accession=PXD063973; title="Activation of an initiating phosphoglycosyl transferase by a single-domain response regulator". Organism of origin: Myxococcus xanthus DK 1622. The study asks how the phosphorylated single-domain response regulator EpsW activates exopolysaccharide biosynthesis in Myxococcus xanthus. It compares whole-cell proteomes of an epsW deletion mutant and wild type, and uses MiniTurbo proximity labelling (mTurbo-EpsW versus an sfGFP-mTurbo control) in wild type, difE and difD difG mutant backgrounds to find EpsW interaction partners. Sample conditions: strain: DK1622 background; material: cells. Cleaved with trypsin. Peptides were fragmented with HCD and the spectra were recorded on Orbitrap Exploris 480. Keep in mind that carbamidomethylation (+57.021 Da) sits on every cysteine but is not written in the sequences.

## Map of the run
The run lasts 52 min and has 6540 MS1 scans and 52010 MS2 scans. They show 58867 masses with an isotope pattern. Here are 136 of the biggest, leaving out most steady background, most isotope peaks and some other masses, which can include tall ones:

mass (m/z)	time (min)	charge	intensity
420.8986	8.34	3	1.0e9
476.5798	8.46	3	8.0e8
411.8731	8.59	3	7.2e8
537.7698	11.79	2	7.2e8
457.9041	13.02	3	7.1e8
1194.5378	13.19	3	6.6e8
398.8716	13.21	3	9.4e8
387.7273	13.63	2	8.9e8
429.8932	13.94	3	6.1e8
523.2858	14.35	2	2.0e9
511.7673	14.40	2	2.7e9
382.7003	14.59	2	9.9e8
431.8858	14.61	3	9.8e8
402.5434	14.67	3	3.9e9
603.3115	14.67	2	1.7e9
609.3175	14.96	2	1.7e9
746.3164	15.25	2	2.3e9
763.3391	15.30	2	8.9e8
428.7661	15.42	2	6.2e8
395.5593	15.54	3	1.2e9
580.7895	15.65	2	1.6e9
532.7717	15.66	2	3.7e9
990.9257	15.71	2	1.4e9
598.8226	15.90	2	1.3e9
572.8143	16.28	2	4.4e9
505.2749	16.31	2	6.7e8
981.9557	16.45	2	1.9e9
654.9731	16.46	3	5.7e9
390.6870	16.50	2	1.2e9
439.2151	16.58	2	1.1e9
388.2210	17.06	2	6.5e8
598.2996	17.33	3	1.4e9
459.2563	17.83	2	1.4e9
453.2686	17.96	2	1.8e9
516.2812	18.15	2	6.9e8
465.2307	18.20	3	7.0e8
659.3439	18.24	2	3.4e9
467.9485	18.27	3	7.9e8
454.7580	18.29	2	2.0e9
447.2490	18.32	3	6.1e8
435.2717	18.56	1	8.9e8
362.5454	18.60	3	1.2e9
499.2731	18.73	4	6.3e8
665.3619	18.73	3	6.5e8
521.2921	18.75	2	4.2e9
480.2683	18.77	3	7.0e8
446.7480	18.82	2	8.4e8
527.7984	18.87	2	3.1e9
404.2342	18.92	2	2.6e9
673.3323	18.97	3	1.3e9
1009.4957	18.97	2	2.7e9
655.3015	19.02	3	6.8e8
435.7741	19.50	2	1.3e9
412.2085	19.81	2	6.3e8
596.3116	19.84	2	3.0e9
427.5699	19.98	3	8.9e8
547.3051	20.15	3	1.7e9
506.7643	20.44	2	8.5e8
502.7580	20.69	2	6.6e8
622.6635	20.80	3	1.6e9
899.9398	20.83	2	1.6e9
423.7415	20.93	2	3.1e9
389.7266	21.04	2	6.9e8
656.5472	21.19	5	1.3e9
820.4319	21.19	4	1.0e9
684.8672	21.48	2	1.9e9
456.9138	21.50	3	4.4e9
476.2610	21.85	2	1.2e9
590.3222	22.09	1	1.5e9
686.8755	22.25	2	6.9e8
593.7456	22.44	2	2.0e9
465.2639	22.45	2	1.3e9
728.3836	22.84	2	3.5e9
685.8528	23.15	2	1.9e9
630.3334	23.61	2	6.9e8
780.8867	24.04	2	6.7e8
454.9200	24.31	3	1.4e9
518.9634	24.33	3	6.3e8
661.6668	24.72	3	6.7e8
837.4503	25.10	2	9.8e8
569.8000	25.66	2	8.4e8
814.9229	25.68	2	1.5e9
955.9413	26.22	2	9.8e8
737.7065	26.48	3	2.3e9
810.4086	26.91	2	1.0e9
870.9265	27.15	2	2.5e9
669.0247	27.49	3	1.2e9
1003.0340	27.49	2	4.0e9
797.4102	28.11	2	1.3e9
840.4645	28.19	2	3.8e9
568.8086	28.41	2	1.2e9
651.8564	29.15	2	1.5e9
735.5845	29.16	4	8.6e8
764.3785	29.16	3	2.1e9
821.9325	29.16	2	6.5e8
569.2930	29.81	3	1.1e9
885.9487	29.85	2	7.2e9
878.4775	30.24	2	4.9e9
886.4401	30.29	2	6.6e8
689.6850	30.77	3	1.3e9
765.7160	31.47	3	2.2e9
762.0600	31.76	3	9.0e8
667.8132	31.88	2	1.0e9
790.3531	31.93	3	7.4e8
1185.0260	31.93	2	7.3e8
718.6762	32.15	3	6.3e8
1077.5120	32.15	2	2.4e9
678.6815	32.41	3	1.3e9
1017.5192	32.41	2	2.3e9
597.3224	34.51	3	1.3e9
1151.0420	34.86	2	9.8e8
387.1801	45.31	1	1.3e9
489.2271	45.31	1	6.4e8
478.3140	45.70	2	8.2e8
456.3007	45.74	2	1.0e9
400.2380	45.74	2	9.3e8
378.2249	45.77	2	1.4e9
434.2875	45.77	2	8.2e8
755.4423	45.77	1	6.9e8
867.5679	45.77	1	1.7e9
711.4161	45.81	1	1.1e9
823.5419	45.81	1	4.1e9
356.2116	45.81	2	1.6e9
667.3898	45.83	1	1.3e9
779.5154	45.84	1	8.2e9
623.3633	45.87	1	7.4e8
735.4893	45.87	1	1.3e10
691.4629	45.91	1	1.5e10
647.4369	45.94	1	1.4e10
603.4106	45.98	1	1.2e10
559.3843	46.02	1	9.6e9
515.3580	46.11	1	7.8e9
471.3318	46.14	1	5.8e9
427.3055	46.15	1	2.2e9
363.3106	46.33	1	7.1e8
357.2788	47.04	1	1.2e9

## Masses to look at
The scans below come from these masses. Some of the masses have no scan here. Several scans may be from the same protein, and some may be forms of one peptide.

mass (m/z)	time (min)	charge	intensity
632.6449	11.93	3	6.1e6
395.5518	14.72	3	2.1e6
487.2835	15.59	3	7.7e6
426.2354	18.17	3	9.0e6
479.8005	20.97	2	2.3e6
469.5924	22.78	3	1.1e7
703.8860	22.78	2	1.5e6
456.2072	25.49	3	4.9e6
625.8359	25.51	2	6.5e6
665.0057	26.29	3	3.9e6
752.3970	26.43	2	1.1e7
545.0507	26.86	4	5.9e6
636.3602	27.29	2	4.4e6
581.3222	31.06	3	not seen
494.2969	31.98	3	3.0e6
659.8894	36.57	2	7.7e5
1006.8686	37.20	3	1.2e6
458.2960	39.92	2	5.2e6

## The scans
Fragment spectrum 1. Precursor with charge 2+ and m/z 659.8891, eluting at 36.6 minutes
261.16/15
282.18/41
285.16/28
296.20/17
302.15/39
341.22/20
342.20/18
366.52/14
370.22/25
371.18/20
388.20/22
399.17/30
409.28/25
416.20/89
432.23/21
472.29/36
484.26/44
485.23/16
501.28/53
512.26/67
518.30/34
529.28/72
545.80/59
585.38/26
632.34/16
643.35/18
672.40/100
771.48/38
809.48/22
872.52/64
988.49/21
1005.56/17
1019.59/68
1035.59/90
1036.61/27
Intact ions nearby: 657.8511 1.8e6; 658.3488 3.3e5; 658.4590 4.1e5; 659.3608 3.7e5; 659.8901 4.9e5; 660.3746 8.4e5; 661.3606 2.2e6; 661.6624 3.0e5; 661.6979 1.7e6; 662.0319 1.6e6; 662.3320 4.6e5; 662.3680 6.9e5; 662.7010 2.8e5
Fragment ions: y4 472.29; y5 585.38; y6 672.40; y7 771.48; y8 872.52; y9 1019.59; y9-H2O++ 501.28; b3-H2O 282.18
Sequences that fit:
#1 LSVFTVSLPSLR, 99%
Source protein: Sigma-54 dependent transcriptional regulator, Fis family (MXAN_1345, Q1DCM1)

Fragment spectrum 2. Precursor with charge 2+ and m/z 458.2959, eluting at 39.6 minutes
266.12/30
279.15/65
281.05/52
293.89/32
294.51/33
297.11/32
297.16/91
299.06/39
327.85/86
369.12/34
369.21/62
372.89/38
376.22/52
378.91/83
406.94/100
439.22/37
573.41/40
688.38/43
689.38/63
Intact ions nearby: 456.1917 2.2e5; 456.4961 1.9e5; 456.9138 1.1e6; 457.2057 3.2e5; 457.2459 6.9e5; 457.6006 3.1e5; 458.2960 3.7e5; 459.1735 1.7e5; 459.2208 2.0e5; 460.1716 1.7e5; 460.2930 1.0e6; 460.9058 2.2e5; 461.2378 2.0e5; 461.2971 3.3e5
Fragment ions: no assignments
Sequences that fit: no reliable match

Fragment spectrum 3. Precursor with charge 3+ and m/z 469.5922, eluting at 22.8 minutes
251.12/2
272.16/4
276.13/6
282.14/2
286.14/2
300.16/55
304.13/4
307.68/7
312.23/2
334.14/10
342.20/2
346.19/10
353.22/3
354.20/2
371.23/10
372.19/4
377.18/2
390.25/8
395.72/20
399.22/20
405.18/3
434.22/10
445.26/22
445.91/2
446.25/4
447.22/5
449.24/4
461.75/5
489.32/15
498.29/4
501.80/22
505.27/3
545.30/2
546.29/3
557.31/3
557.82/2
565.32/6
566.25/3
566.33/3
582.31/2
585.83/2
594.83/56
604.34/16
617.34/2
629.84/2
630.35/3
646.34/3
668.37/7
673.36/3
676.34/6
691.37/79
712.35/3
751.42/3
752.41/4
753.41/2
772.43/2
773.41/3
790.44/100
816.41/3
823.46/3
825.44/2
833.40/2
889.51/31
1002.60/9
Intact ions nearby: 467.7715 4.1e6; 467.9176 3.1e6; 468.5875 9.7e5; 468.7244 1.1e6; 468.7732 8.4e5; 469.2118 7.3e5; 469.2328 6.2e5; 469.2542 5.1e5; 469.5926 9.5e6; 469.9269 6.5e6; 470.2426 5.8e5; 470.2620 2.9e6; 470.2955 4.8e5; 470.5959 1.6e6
Fragment ions: y3 390.25; y4 489.32; y5 604.34; y6 691.37; y6++ 346.19; y7 790.44; y7++ 395.72; y8 889.51; y8++ 445.26; y9 1002.60; y9++ 501.80; y11++ 594.83; y12++ 668.37; y12+++ 445.91; b3 276.13; b4 405.18; y6-H2O 673.36; y7-H2O 772.43; y7-NH3 773.41; y11-H2O++ 585.83; a4 377.18; GEL-H2O internal 282.14; GEL internal 300.16; LVV internal 312.23; FGE internal 334.14; ELV internal 342.20; GELV internal 399.22; FGEL internal 447.22
Sequences that fit:
#1 AFGELVVSDVSKR, 99%
Source protein: enoyl-CoA hydratase (fadJ, Q1D1F2)

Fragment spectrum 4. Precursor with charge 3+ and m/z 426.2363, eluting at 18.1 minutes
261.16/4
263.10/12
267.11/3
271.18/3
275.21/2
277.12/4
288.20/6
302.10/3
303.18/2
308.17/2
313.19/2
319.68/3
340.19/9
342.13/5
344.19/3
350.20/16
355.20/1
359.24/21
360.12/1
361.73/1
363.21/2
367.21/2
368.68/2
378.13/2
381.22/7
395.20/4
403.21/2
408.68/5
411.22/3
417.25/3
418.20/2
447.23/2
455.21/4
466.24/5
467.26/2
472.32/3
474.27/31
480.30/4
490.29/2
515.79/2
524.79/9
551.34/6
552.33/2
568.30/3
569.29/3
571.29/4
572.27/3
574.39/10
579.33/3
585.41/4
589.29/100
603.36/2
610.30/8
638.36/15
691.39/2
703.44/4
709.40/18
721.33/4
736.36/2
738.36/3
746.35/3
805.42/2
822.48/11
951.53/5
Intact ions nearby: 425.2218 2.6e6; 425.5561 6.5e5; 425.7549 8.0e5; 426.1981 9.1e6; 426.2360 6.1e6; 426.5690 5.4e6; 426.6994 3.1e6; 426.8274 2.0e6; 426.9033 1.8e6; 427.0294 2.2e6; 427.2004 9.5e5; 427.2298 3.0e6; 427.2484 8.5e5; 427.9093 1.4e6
Fragment ions: y3 381.22; y6 638.36; y6++ 319.68; y7 709.40; y7++ 355.20; y8 822.48; y9 951.53; y10++ 524.79; y10+++ 350.20; b4 455.21; b5 568.30; y3-H2O 363.21; y7-H2O 691.39; y9-H2O++ 467.26; y10-H2O++ 515.79; AVH internal 308.17; PEI internal 340.19; DPE internal 342.13; SAVH internal 395.20; PEIA internal 411.22; PEIASA internal 569.29
Sequences that fit:
#1 LDPEIASAVHPK, 99%
Source protein: Uncharacterized protein (MXAN_3457, Q1D6R9)
Probable second peptide in the scan: DFDDAIR (2+), giving b2 263.10; y2 288.20; y3 359.24; b3 378.13; y4 474.27; y5 589.29; y6 736.36

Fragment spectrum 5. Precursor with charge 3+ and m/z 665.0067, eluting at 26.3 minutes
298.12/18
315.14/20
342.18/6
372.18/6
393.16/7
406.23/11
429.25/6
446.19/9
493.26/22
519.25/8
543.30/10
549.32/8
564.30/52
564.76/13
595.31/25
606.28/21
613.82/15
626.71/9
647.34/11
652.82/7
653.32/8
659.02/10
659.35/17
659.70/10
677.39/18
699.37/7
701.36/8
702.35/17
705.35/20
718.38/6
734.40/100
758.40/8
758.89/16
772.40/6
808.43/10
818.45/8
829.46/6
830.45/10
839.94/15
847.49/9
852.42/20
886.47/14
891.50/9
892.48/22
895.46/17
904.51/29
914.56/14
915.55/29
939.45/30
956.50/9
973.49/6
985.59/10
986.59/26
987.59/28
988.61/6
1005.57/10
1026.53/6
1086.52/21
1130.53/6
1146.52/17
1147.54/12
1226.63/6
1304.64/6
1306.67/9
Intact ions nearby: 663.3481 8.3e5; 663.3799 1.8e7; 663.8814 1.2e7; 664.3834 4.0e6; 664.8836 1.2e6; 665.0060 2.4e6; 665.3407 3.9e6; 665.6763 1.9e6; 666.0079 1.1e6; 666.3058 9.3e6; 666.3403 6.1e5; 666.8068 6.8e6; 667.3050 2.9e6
Fragment ions: y4 406.23; y5 493.26; y6 564.30; y7 677.39; y8 734.40; y9 847.49; y10 904.51; y11 1005.57; y14 1306.67; y17++ 839.94; b2 315.14; b3 446.19; b10 1146.52; y18-NH3++ 895.46; b2-NH3 298.12; b10-H2O++ 564.76
Sequences that fit:
#1 WQMLKDDATGLGLASSATK, 99%
Source protein: Uncharacterized protein (MXAN_3457, Q1D6R9)

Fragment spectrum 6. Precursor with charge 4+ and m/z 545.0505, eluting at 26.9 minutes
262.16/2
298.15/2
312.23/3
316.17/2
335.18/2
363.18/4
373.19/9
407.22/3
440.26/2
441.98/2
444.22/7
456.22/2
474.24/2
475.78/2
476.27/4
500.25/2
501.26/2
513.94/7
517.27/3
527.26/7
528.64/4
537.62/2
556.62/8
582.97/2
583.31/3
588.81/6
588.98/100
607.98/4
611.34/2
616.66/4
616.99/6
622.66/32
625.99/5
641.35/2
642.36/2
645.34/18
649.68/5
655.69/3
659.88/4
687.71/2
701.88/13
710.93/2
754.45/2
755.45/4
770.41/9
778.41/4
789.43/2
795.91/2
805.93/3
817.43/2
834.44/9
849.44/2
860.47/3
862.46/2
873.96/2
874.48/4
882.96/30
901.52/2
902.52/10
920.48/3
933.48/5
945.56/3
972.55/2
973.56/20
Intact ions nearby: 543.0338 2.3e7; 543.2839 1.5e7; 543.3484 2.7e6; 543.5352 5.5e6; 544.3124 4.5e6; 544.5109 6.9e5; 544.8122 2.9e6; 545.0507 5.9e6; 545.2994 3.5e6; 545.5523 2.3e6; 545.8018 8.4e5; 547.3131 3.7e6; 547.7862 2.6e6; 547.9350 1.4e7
Fragment ions: y4 444.22; y7++ 407.22; y11++ 645.34; y12++ 701.88; y13++ 770.41; y13+++ 513.94; y14++ 805.93; y14+++ 537.62; y15++ 834.44; y15+++ 556.62; y16++ 882.96; y16+++ 588.98; y17++ 933.48; y17+++ 622.66; y18+++ 655.69; b3 312.23; b15++ 789.43; y16-H2O++ 873.96; PGAH internal 363.18
Sequences that fit:
#1 VLVTPGAHILSFEVNRPGDR, 99%
Source protein: Uncharacterized protein (MXAN_3457, Q1D6R9)

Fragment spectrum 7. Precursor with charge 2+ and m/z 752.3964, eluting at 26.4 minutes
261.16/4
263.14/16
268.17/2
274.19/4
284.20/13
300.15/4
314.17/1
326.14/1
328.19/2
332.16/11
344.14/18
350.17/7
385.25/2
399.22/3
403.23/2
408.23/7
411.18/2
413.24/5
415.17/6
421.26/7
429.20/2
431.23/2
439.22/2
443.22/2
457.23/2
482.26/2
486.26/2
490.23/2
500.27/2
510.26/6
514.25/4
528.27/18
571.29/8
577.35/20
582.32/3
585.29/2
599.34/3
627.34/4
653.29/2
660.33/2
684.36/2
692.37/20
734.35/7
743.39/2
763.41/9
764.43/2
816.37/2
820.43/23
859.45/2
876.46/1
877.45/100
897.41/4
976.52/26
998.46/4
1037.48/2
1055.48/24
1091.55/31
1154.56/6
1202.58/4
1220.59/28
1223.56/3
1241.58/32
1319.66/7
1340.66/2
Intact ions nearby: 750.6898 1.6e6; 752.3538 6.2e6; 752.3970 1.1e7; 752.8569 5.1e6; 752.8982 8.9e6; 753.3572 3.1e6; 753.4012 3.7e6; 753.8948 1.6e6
Fragment ions: no assignments
Sequences that fit: unidentified
Part of the spectrum fits: LAVEDVGGANGVFVR (2+), giving y2 274.19; b3 284.20; b4 413.24; y3 421.26; b5 528.27; y5 577.35; b6 627.34; b7 684.36

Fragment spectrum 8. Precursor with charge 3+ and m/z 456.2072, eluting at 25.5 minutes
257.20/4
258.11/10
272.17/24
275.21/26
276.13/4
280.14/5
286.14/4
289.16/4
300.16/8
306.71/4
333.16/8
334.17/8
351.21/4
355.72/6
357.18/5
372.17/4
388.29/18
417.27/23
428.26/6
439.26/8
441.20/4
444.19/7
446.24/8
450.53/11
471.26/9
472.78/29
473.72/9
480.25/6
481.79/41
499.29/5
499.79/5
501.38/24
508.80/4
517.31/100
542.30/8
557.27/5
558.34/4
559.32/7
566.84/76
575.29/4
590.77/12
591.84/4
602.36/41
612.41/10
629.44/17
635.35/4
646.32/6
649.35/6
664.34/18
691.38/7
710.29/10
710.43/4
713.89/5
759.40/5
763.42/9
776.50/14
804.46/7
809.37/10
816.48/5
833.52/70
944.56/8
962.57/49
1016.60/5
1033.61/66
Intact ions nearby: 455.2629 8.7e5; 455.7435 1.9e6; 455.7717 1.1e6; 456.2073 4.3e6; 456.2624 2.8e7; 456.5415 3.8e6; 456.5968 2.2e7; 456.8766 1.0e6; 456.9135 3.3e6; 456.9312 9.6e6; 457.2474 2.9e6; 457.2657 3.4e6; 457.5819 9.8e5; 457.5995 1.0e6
Fragment ions: y3 351.21; y4 480.25; y6 710.29; y7 809.37; y8++ 473.72; y10++ 590.77; b7++ 444.19; y3-NH3 334.17; parent-NH3+++ 450.53
Sequences that fit:
#1 WSFHVDDEGFK, 90%
Source protein: Uncharacterized protein (MXAN_3457, Q1D6R9)
Probable second peptide in the scan: YAVAEGFQLLKK (3+), giving y2 275.21; y3 388.29; y4 501.38; y5 629.44; y6 776.50; y7 833.52; y8 962.57; y9 1033.61

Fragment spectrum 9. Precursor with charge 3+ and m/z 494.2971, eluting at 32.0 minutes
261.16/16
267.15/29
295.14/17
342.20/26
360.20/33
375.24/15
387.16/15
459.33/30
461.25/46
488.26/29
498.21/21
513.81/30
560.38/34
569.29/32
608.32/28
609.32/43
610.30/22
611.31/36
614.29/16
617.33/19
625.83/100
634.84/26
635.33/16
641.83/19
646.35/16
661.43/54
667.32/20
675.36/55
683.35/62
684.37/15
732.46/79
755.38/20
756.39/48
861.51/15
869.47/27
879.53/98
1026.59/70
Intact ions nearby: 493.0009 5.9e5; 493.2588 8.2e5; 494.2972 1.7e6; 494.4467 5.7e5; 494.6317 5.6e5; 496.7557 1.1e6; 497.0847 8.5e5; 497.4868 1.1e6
Fragment ions: y4 459.33; y5 560.38; y6 661.43; y7 732.46; y8 879.53; y9 1026.59; y9++ 513.81; b3 342.20; y8-H2O 861.51
Sequences that fit:
#1 LVEIFFATTALKK, 99%
Source protein: enoyl-CoA hydratase (fadJ, Q1D1F2)

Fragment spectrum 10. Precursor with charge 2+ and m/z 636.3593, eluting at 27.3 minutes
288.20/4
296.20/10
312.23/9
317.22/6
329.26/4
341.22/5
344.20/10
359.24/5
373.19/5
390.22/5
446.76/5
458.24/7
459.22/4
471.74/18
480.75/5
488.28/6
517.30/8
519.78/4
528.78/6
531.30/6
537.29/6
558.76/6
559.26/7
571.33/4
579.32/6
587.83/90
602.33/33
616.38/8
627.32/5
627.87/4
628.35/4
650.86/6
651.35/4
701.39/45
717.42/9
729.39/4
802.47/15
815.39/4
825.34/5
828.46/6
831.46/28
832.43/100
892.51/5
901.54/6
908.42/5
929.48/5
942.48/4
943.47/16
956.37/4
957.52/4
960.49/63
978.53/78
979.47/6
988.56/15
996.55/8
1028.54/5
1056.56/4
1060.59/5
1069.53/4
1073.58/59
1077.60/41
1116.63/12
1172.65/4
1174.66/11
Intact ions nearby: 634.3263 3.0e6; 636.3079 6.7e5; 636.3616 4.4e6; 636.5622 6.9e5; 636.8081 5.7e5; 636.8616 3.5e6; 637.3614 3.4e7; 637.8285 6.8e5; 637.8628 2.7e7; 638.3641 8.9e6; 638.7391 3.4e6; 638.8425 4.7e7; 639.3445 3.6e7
Fragment ions: y2 288.20; y3 359.24; y4 488.28; y5 602.33; y6 701.39; y7 832.43; y8 960.49; y8++ 480.75; y9 1073.58; y9++ 537.29; y10 1172.65; b3 312.23; b5 571.33; y8-H2O 942.48; y8-NH3 943.47; y8-H2O++ 471.74; y9-NH3 1056.56; y9-NH3++ 528.78; VLQ internal 341.22; LQM internal 373.19
Sequences that fit:
#1 VVLQMVNEAIR, 99%
Source protein: enoyl-CoA hydratase (fadJ, Q1D1F2)

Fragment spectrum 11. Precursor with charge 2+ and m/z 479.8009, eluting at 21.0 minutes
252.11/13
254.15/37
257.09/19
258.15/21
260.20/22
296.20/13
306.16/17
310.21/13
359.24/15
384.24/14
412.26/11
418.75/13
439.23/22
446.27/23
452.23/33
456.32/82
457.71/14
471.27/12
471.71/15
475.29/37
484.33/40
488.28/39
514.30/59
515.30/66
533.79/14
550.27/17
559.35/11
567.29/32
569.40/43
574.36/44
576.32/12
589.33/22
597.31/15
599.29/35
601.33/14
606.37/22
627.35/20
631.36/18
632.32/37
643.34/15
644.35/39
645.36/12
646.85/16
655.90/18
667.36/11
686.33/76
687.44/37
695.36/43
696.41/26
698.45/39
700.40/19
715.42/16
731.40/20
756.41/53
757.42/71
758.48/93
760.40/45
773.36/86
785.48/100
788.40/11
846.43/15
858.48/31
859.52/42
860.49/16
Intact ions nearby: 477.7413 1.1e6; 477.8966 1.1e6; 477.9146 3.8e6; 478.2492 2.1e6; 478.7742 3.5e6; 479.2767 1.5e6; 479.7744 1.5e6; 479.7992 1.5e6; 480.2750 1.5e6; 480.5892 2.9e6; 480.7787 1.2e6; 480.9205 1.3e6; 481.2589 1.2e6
Fragment ions: y5 475.29; y6 574.36; y7 687.44; y8 758.48; y9 859.52; b3-H2O 254.15
Sequences that fit:
#1 VTALVGAISK, 90%
Source protein: Uncharacterized protein (MXAN_7052, Q1CWQ8)
Probable second peptide in the scan: SSSELPVLK (2+), giving y2 260.20; y4 456.32; y5 569.40; y6 698.45; y7 785.48

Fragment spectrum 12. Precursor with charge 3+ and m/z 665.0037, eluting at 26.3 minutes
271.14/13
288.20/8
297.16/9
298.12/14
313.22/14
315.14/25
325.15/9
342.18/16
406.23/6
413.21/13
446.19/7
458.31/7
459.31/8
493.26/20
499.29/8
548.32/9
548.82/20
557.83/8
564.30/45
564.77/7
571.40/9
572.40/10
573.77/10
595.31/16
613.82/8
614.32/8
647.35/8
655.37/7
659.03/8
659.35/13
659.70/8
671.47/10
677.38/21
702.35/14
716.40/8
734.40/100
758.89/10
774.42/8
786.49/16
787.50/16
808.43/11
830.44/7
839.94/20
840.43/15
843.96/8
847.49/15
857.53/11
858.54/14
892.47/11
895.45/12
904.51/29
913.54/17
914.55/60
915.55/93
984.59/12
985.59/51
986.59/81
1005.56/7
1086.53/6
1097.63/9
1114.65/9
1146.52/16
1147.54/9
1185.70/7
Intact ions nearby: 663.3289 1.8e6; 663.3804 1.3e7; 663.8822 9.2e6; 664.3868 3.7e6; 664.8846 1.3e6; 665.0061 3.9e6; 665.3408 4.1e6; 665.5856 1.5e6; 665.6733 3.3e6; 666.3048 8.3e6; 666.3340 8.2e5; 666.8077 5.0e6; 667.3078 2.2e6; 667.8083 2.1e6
The same precursor as scan 5 and at about the same time. The peaks in common include that scan's y5, y6, y7, y8, y9, y10, y11 and y17++.
Fragment ions: y4 406.23; y5 493.26; y6 564.30; y7 677.38; y8 734.40; y9 847.49; y10 904.51; y11 1005.56; y16++ 774.42; y17++ 839.94; b2 315.14; b3 446.19; b10 1146.52; b10++ 573.77; y8-H2O 716.40; y18-NH3++ 895.45; b2-NH3 298.12; b10-H2O++ 564.77
Sequences that fit:
#1 WQMLKDDATGLGLASSATK, 99%
Source protein: Uncharacterized protein (MXAN_3457, Q1D6R9)

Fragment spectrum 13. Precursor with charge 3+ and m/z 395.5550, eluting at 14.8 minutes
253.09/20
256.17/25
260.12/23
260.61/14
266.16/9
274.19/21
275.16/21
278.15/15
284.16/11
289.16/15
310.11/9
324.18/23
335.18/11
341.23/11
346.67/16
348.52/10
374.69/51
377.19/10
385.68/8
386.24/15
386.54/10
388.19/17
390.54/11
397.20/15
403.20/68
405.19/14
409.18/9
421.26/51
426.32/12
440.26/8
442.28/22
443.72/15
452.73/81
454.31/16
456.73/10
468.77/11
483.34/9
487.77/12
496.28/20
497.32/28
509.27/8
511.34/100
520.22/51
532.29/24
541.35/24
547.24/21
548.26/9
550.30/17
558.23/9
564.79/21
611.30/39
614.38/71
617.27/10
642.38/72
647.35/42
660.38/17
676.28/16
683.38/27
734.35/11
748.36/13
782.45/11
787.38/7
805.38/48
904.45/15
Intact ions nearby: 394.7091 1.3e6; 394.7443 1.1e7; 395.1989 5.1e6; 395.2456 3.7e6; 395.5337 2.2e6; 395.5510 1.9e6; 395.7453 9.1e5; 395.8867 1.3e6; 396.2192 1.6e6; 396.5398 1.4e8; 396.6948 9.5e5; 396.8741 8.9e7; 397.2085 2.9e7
Fragment ions: y4 497.32; y6 683.38; y7 782.45; y8++ 440.26; y9++ 468.77; b4 403.20; a3 278.15
Sequences that fit:
#1 TFGPVGEPPRK, 90%
Source protein: Ribosome maturation factor RimP (rimP, Q1DAM9)
Probable second peptide in the scan: RIALGMK (2+), giving y3 335.18; b3 341.23; b4 454.31; b5 511.34; b6 642.38

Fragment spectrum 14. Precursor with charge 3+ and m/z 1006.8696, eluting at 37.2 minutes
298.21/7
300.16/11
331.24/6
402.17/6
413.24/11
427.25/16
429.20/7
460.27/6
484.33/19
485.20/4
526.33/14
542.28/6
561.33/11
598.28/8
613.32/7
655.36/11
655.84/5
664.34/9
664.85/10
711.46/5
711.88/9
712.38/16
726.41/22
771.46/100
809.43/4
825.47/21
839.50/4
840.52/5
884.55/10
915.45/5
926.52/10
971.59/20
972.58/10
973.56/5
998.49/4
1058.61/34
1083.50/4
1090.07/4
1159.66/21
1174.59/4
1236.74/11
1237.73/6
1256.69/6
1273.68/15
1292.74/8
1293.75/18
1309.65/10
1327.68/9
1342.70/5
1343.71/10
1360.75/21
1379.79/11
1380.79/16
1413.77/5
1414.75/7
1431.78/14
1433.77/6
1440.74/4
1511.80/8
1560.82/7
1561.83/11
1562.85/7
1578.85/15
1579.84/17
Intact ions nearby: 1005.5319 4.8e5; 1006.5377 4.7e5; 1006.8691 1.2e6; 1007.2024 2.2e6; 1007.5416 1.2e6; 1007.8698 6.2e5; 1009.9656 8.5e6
Fragment ions: y3 331.24; y4 460.27; y5 561.33; y7 771.46; y8 884.55; y9 971.59; y10 1058.61; y11 1159.66; y12 1273.68; y13 1360.75; y14 1431.78; y15 1578.85; b3 298.21; b4 427.25; b5 526.33; b6 655.36; b7 726.41; b8 825.47; b9 926.52; b13 1327.68; b14 1440.74; y12-NH3 1256.69; y13-H2O 1342.70; y13-NH3 1343.71; y14-H2O 1413.77; y14-NH3 1414.75; y15-H2O 1560.82; y15-NH3 1561.83; b13-H2O 1309.65; IAEV internal 413.24; AEVE internal 429.20; y15 M+1 1579.84
Sequences that fit:
#1 IIAEVEAVTGDQTIFASNTSSIPITELAK, 99%
Source protein: enoyl-CoA hydratase (fadJ, Q1D1F2)
Probable second peptide in the scan: LGETTMSGPWLQNLPIVR (2+), giving b3 300.16; y4 484.33; y11 1292.74; y12 1379.79

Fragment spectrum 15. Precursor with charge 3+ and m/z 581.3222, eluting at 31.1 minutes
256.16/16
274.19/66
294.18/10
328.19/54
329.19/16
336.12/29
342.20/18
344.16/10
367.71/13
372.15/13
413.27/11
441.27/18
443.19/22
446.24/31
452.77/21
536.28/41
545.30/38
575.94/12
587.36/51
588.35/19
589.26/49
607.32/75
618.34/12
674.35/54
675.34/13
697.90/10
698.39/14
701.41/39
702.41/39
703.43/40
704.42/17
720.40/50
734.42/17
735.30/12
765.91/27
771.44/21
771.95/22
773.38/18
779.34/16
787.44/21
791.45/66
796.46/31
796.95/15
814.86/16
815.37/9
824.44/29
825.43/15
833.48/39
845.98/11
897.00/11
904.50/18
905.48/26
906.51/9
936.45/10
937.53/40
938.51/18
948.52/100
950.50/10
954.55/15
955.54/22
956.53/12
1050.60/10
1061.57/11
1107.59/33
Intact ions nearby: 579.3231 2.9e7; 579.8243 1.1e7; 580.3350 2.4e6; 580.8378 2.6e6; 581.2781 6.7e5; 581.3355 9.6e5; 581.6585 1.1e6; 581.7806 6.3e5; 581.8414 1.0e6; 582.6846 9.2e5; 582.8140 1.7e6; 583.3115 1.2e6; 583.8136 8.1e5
Fragment ions: y2 274.19; y4 446.24; y5 545.30; y6 674.35; y7 787.44; y13++ 697.90; y14++ 771.44; b9 955.54; b8-H2O 824.44; b8-NH3 825.43; b9-H2O 937.53; b9-NH3 938.51; b10-H2O 1050.60; LEV internal 342.20
Sequences that fit:
#1 EAFLRPGALLEVGDVR, 90%
Source protein: Sigma-54 dependent transcriptional regulator, Fis family (MXAN_1345, Q1DCM1)
Probable second peptide in the scan: VIDLLAPYTR (2+), giving b3 328.19; y4 536.28; y5 607.32; y6 720.40; y8 948.52

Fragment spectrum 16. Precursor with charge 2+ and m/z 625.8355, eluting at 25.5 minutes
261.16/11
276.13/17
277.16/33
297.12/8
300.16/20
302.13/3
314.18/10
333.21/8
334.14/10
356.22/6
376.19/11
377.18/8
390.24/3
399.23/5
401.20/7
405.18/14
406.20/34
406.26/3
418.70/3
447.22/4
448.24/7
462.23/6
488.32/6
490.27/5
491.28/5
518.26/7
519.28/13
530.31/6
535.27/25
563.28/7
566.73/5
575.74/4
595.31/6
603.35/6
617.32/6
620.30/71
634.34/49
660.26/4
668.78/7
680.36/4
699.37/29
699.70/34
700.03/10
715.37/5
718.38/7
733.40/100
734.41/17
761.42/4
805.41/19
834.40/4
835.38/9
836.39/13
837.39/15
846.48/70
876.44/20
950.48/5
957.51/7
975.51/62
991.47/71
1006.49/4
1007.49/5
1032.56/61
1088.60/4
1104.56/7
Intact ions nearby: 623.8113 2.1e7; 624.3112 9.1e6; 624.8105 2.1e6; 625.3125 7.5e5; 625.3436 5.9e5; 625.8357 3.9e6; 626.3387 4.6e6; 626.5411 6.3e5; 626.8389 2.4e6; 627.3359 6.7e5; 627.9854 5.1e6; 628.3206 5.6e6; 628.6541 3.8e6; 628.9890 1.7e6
Against scan 3, the neutral mass is about 156.10 Da lighter. Shared peaks include that scan's b3 and b4. Moved by the same mass: that scan's y4 to 333.21 (y3 here), y5 to 448.24 (y4 here), y6 to 535.27 (y5 here), y7 to 634.34 (y6 here), y8 to 733.40 (y7 here).
Fragment ions: y3 333.21; y4 448.24; y5 535.27; y6 634.34; y7 733.40; y8 846.48; y10 1032.56; b3 276.13; b4 405.18; b5 518.26; b6 617.32; b11 1104.56; a4 377.18; a5 490.27; GEL internal 300.16; VSD internal 302.13; FGE internal 334.14; GELV internal 399.23; VVSD internal 401.20; FGEL internal 447.22
Sequences that fit:
#1 AFGELVVSDVSK, 99%
Source protein: enoyl-CoA hydratase (fadJ, Q1D1F2)

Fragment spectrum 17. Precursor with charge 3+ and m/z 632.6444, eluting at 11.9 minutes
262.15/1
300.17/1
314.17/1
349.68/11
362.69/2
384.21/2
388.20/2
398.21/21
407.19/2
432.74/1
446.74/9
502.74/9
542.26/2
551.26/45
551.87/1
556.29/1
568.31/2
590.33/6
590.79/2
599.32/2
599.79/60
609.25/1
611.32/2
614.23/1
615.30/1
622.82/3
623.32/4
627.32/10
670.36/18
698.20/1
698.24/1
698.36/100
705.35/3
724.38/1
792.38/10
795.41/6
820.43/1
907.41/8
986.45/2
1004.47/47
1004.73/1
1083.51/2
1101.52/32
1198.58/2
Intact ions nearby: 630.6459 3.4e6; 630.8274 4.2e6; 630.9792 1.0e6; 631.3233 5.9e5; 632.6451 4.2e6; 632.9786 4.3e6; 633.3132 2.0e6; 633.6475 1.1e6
Fragment ions: y5 590.33; y6 705.35; y7 792.38; y8 907.41; y9 1004.47; y9++ 502.74; y10 1101.52; y10++ 551.26; y11++ 599.79; b6 556.29; b7 627.32; b7++ 314.17; b8 698.36; b8++ 349.68; b9 795.41; b9++ 398.21; b10++ 446.74; y9-H2O 986.45; y10-H2O 1083.51; y10-H2O++ 542.26; y11-H2O++ 590.79; a7 599.32; a8 670.36; PPPD internal 407.19; PPPDSD internal 609.25
Sequences that fit:
#1 SGSRPAAAPPPDSDSTNIR, 99%
Source protein: Uncharacterized protein (MXAN_4677, Q1D3D0)

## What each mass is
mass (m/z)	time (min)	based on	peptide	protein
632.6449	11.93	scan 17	SGSRPAAAPPPDSDSTNIR	Uncharacterized protein (Q1D3D0)
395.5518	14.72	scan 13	TFGPVGEPPRK	rimP
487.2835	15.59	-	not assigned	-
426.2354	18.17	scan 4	LDPEIASAVHPK	Uncharacterized protein (Q1D6R9)
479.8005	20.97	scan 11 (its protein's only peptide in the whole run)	VTALVGAISK	Uncharacterized protein (Q1CWQ8) (rests on one peptide)
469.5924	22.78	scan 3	AFGELVVSDVSKR	fadJ
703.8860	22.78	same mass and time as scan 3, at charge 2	AFGELVVSDVSKR	fadJ
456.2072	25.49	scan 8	WSFHVDDEGFK	Uncharacterized protein (Q1D6R9)
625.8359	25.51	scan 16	AFGELVVSDVSK	fadJ
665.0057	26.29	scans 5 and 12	WQMLKDDATGLGLASSATK	Uncharacterized protein (Q1D6R9)
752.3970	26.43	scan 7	not assigned	-
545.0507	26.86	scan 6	VLVTPGAHILSFEVNRPGDR	Uncharacterized protein (Q1D6R9)
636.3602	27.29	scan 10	VVLQMVNEAIR	fadJ
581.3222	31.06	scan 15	EAFLRPGALLEVGDVR	Sigma-54 dependent transcriptional regulator, Fis family (Q1DCM1)
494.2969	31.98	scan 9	LVEIFFATTALKK	fadJ
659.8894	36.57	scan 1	LSVFTVSLPSLR	Sigma-54 dependent transcriptional regulator, Fis family (Q1DCM1)
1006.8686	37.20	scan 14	IIAEVEAVTGDQTIFASNTSSIPITELAK	fadJ
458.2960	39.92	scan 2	not assigned	-

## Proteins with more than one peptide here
- Scans 1 and 15: 2 peptides of Sigma-54 dependent transcriptional regulator, Fis family (MXAN_1345, Q1DCM1). These scans cover residues 101-116 and 300-311 of its 454 residues.
- Scans 3, 9, 10, 14 and 16: 5 peptides of enoyl-CoA hydratase (fadJ, Q1D1F2). These scans cover residues 310-335, 447-475 and 660-670 of its 746 residues.
- Scans 4, 5, 6, 8 and 12: 4 peptides of Uncharacterized protein (MXAN_3457, Q1D6R9). These scans cover residues 87-106, 115-126, 175-193 and 198-208 of its 208 residues.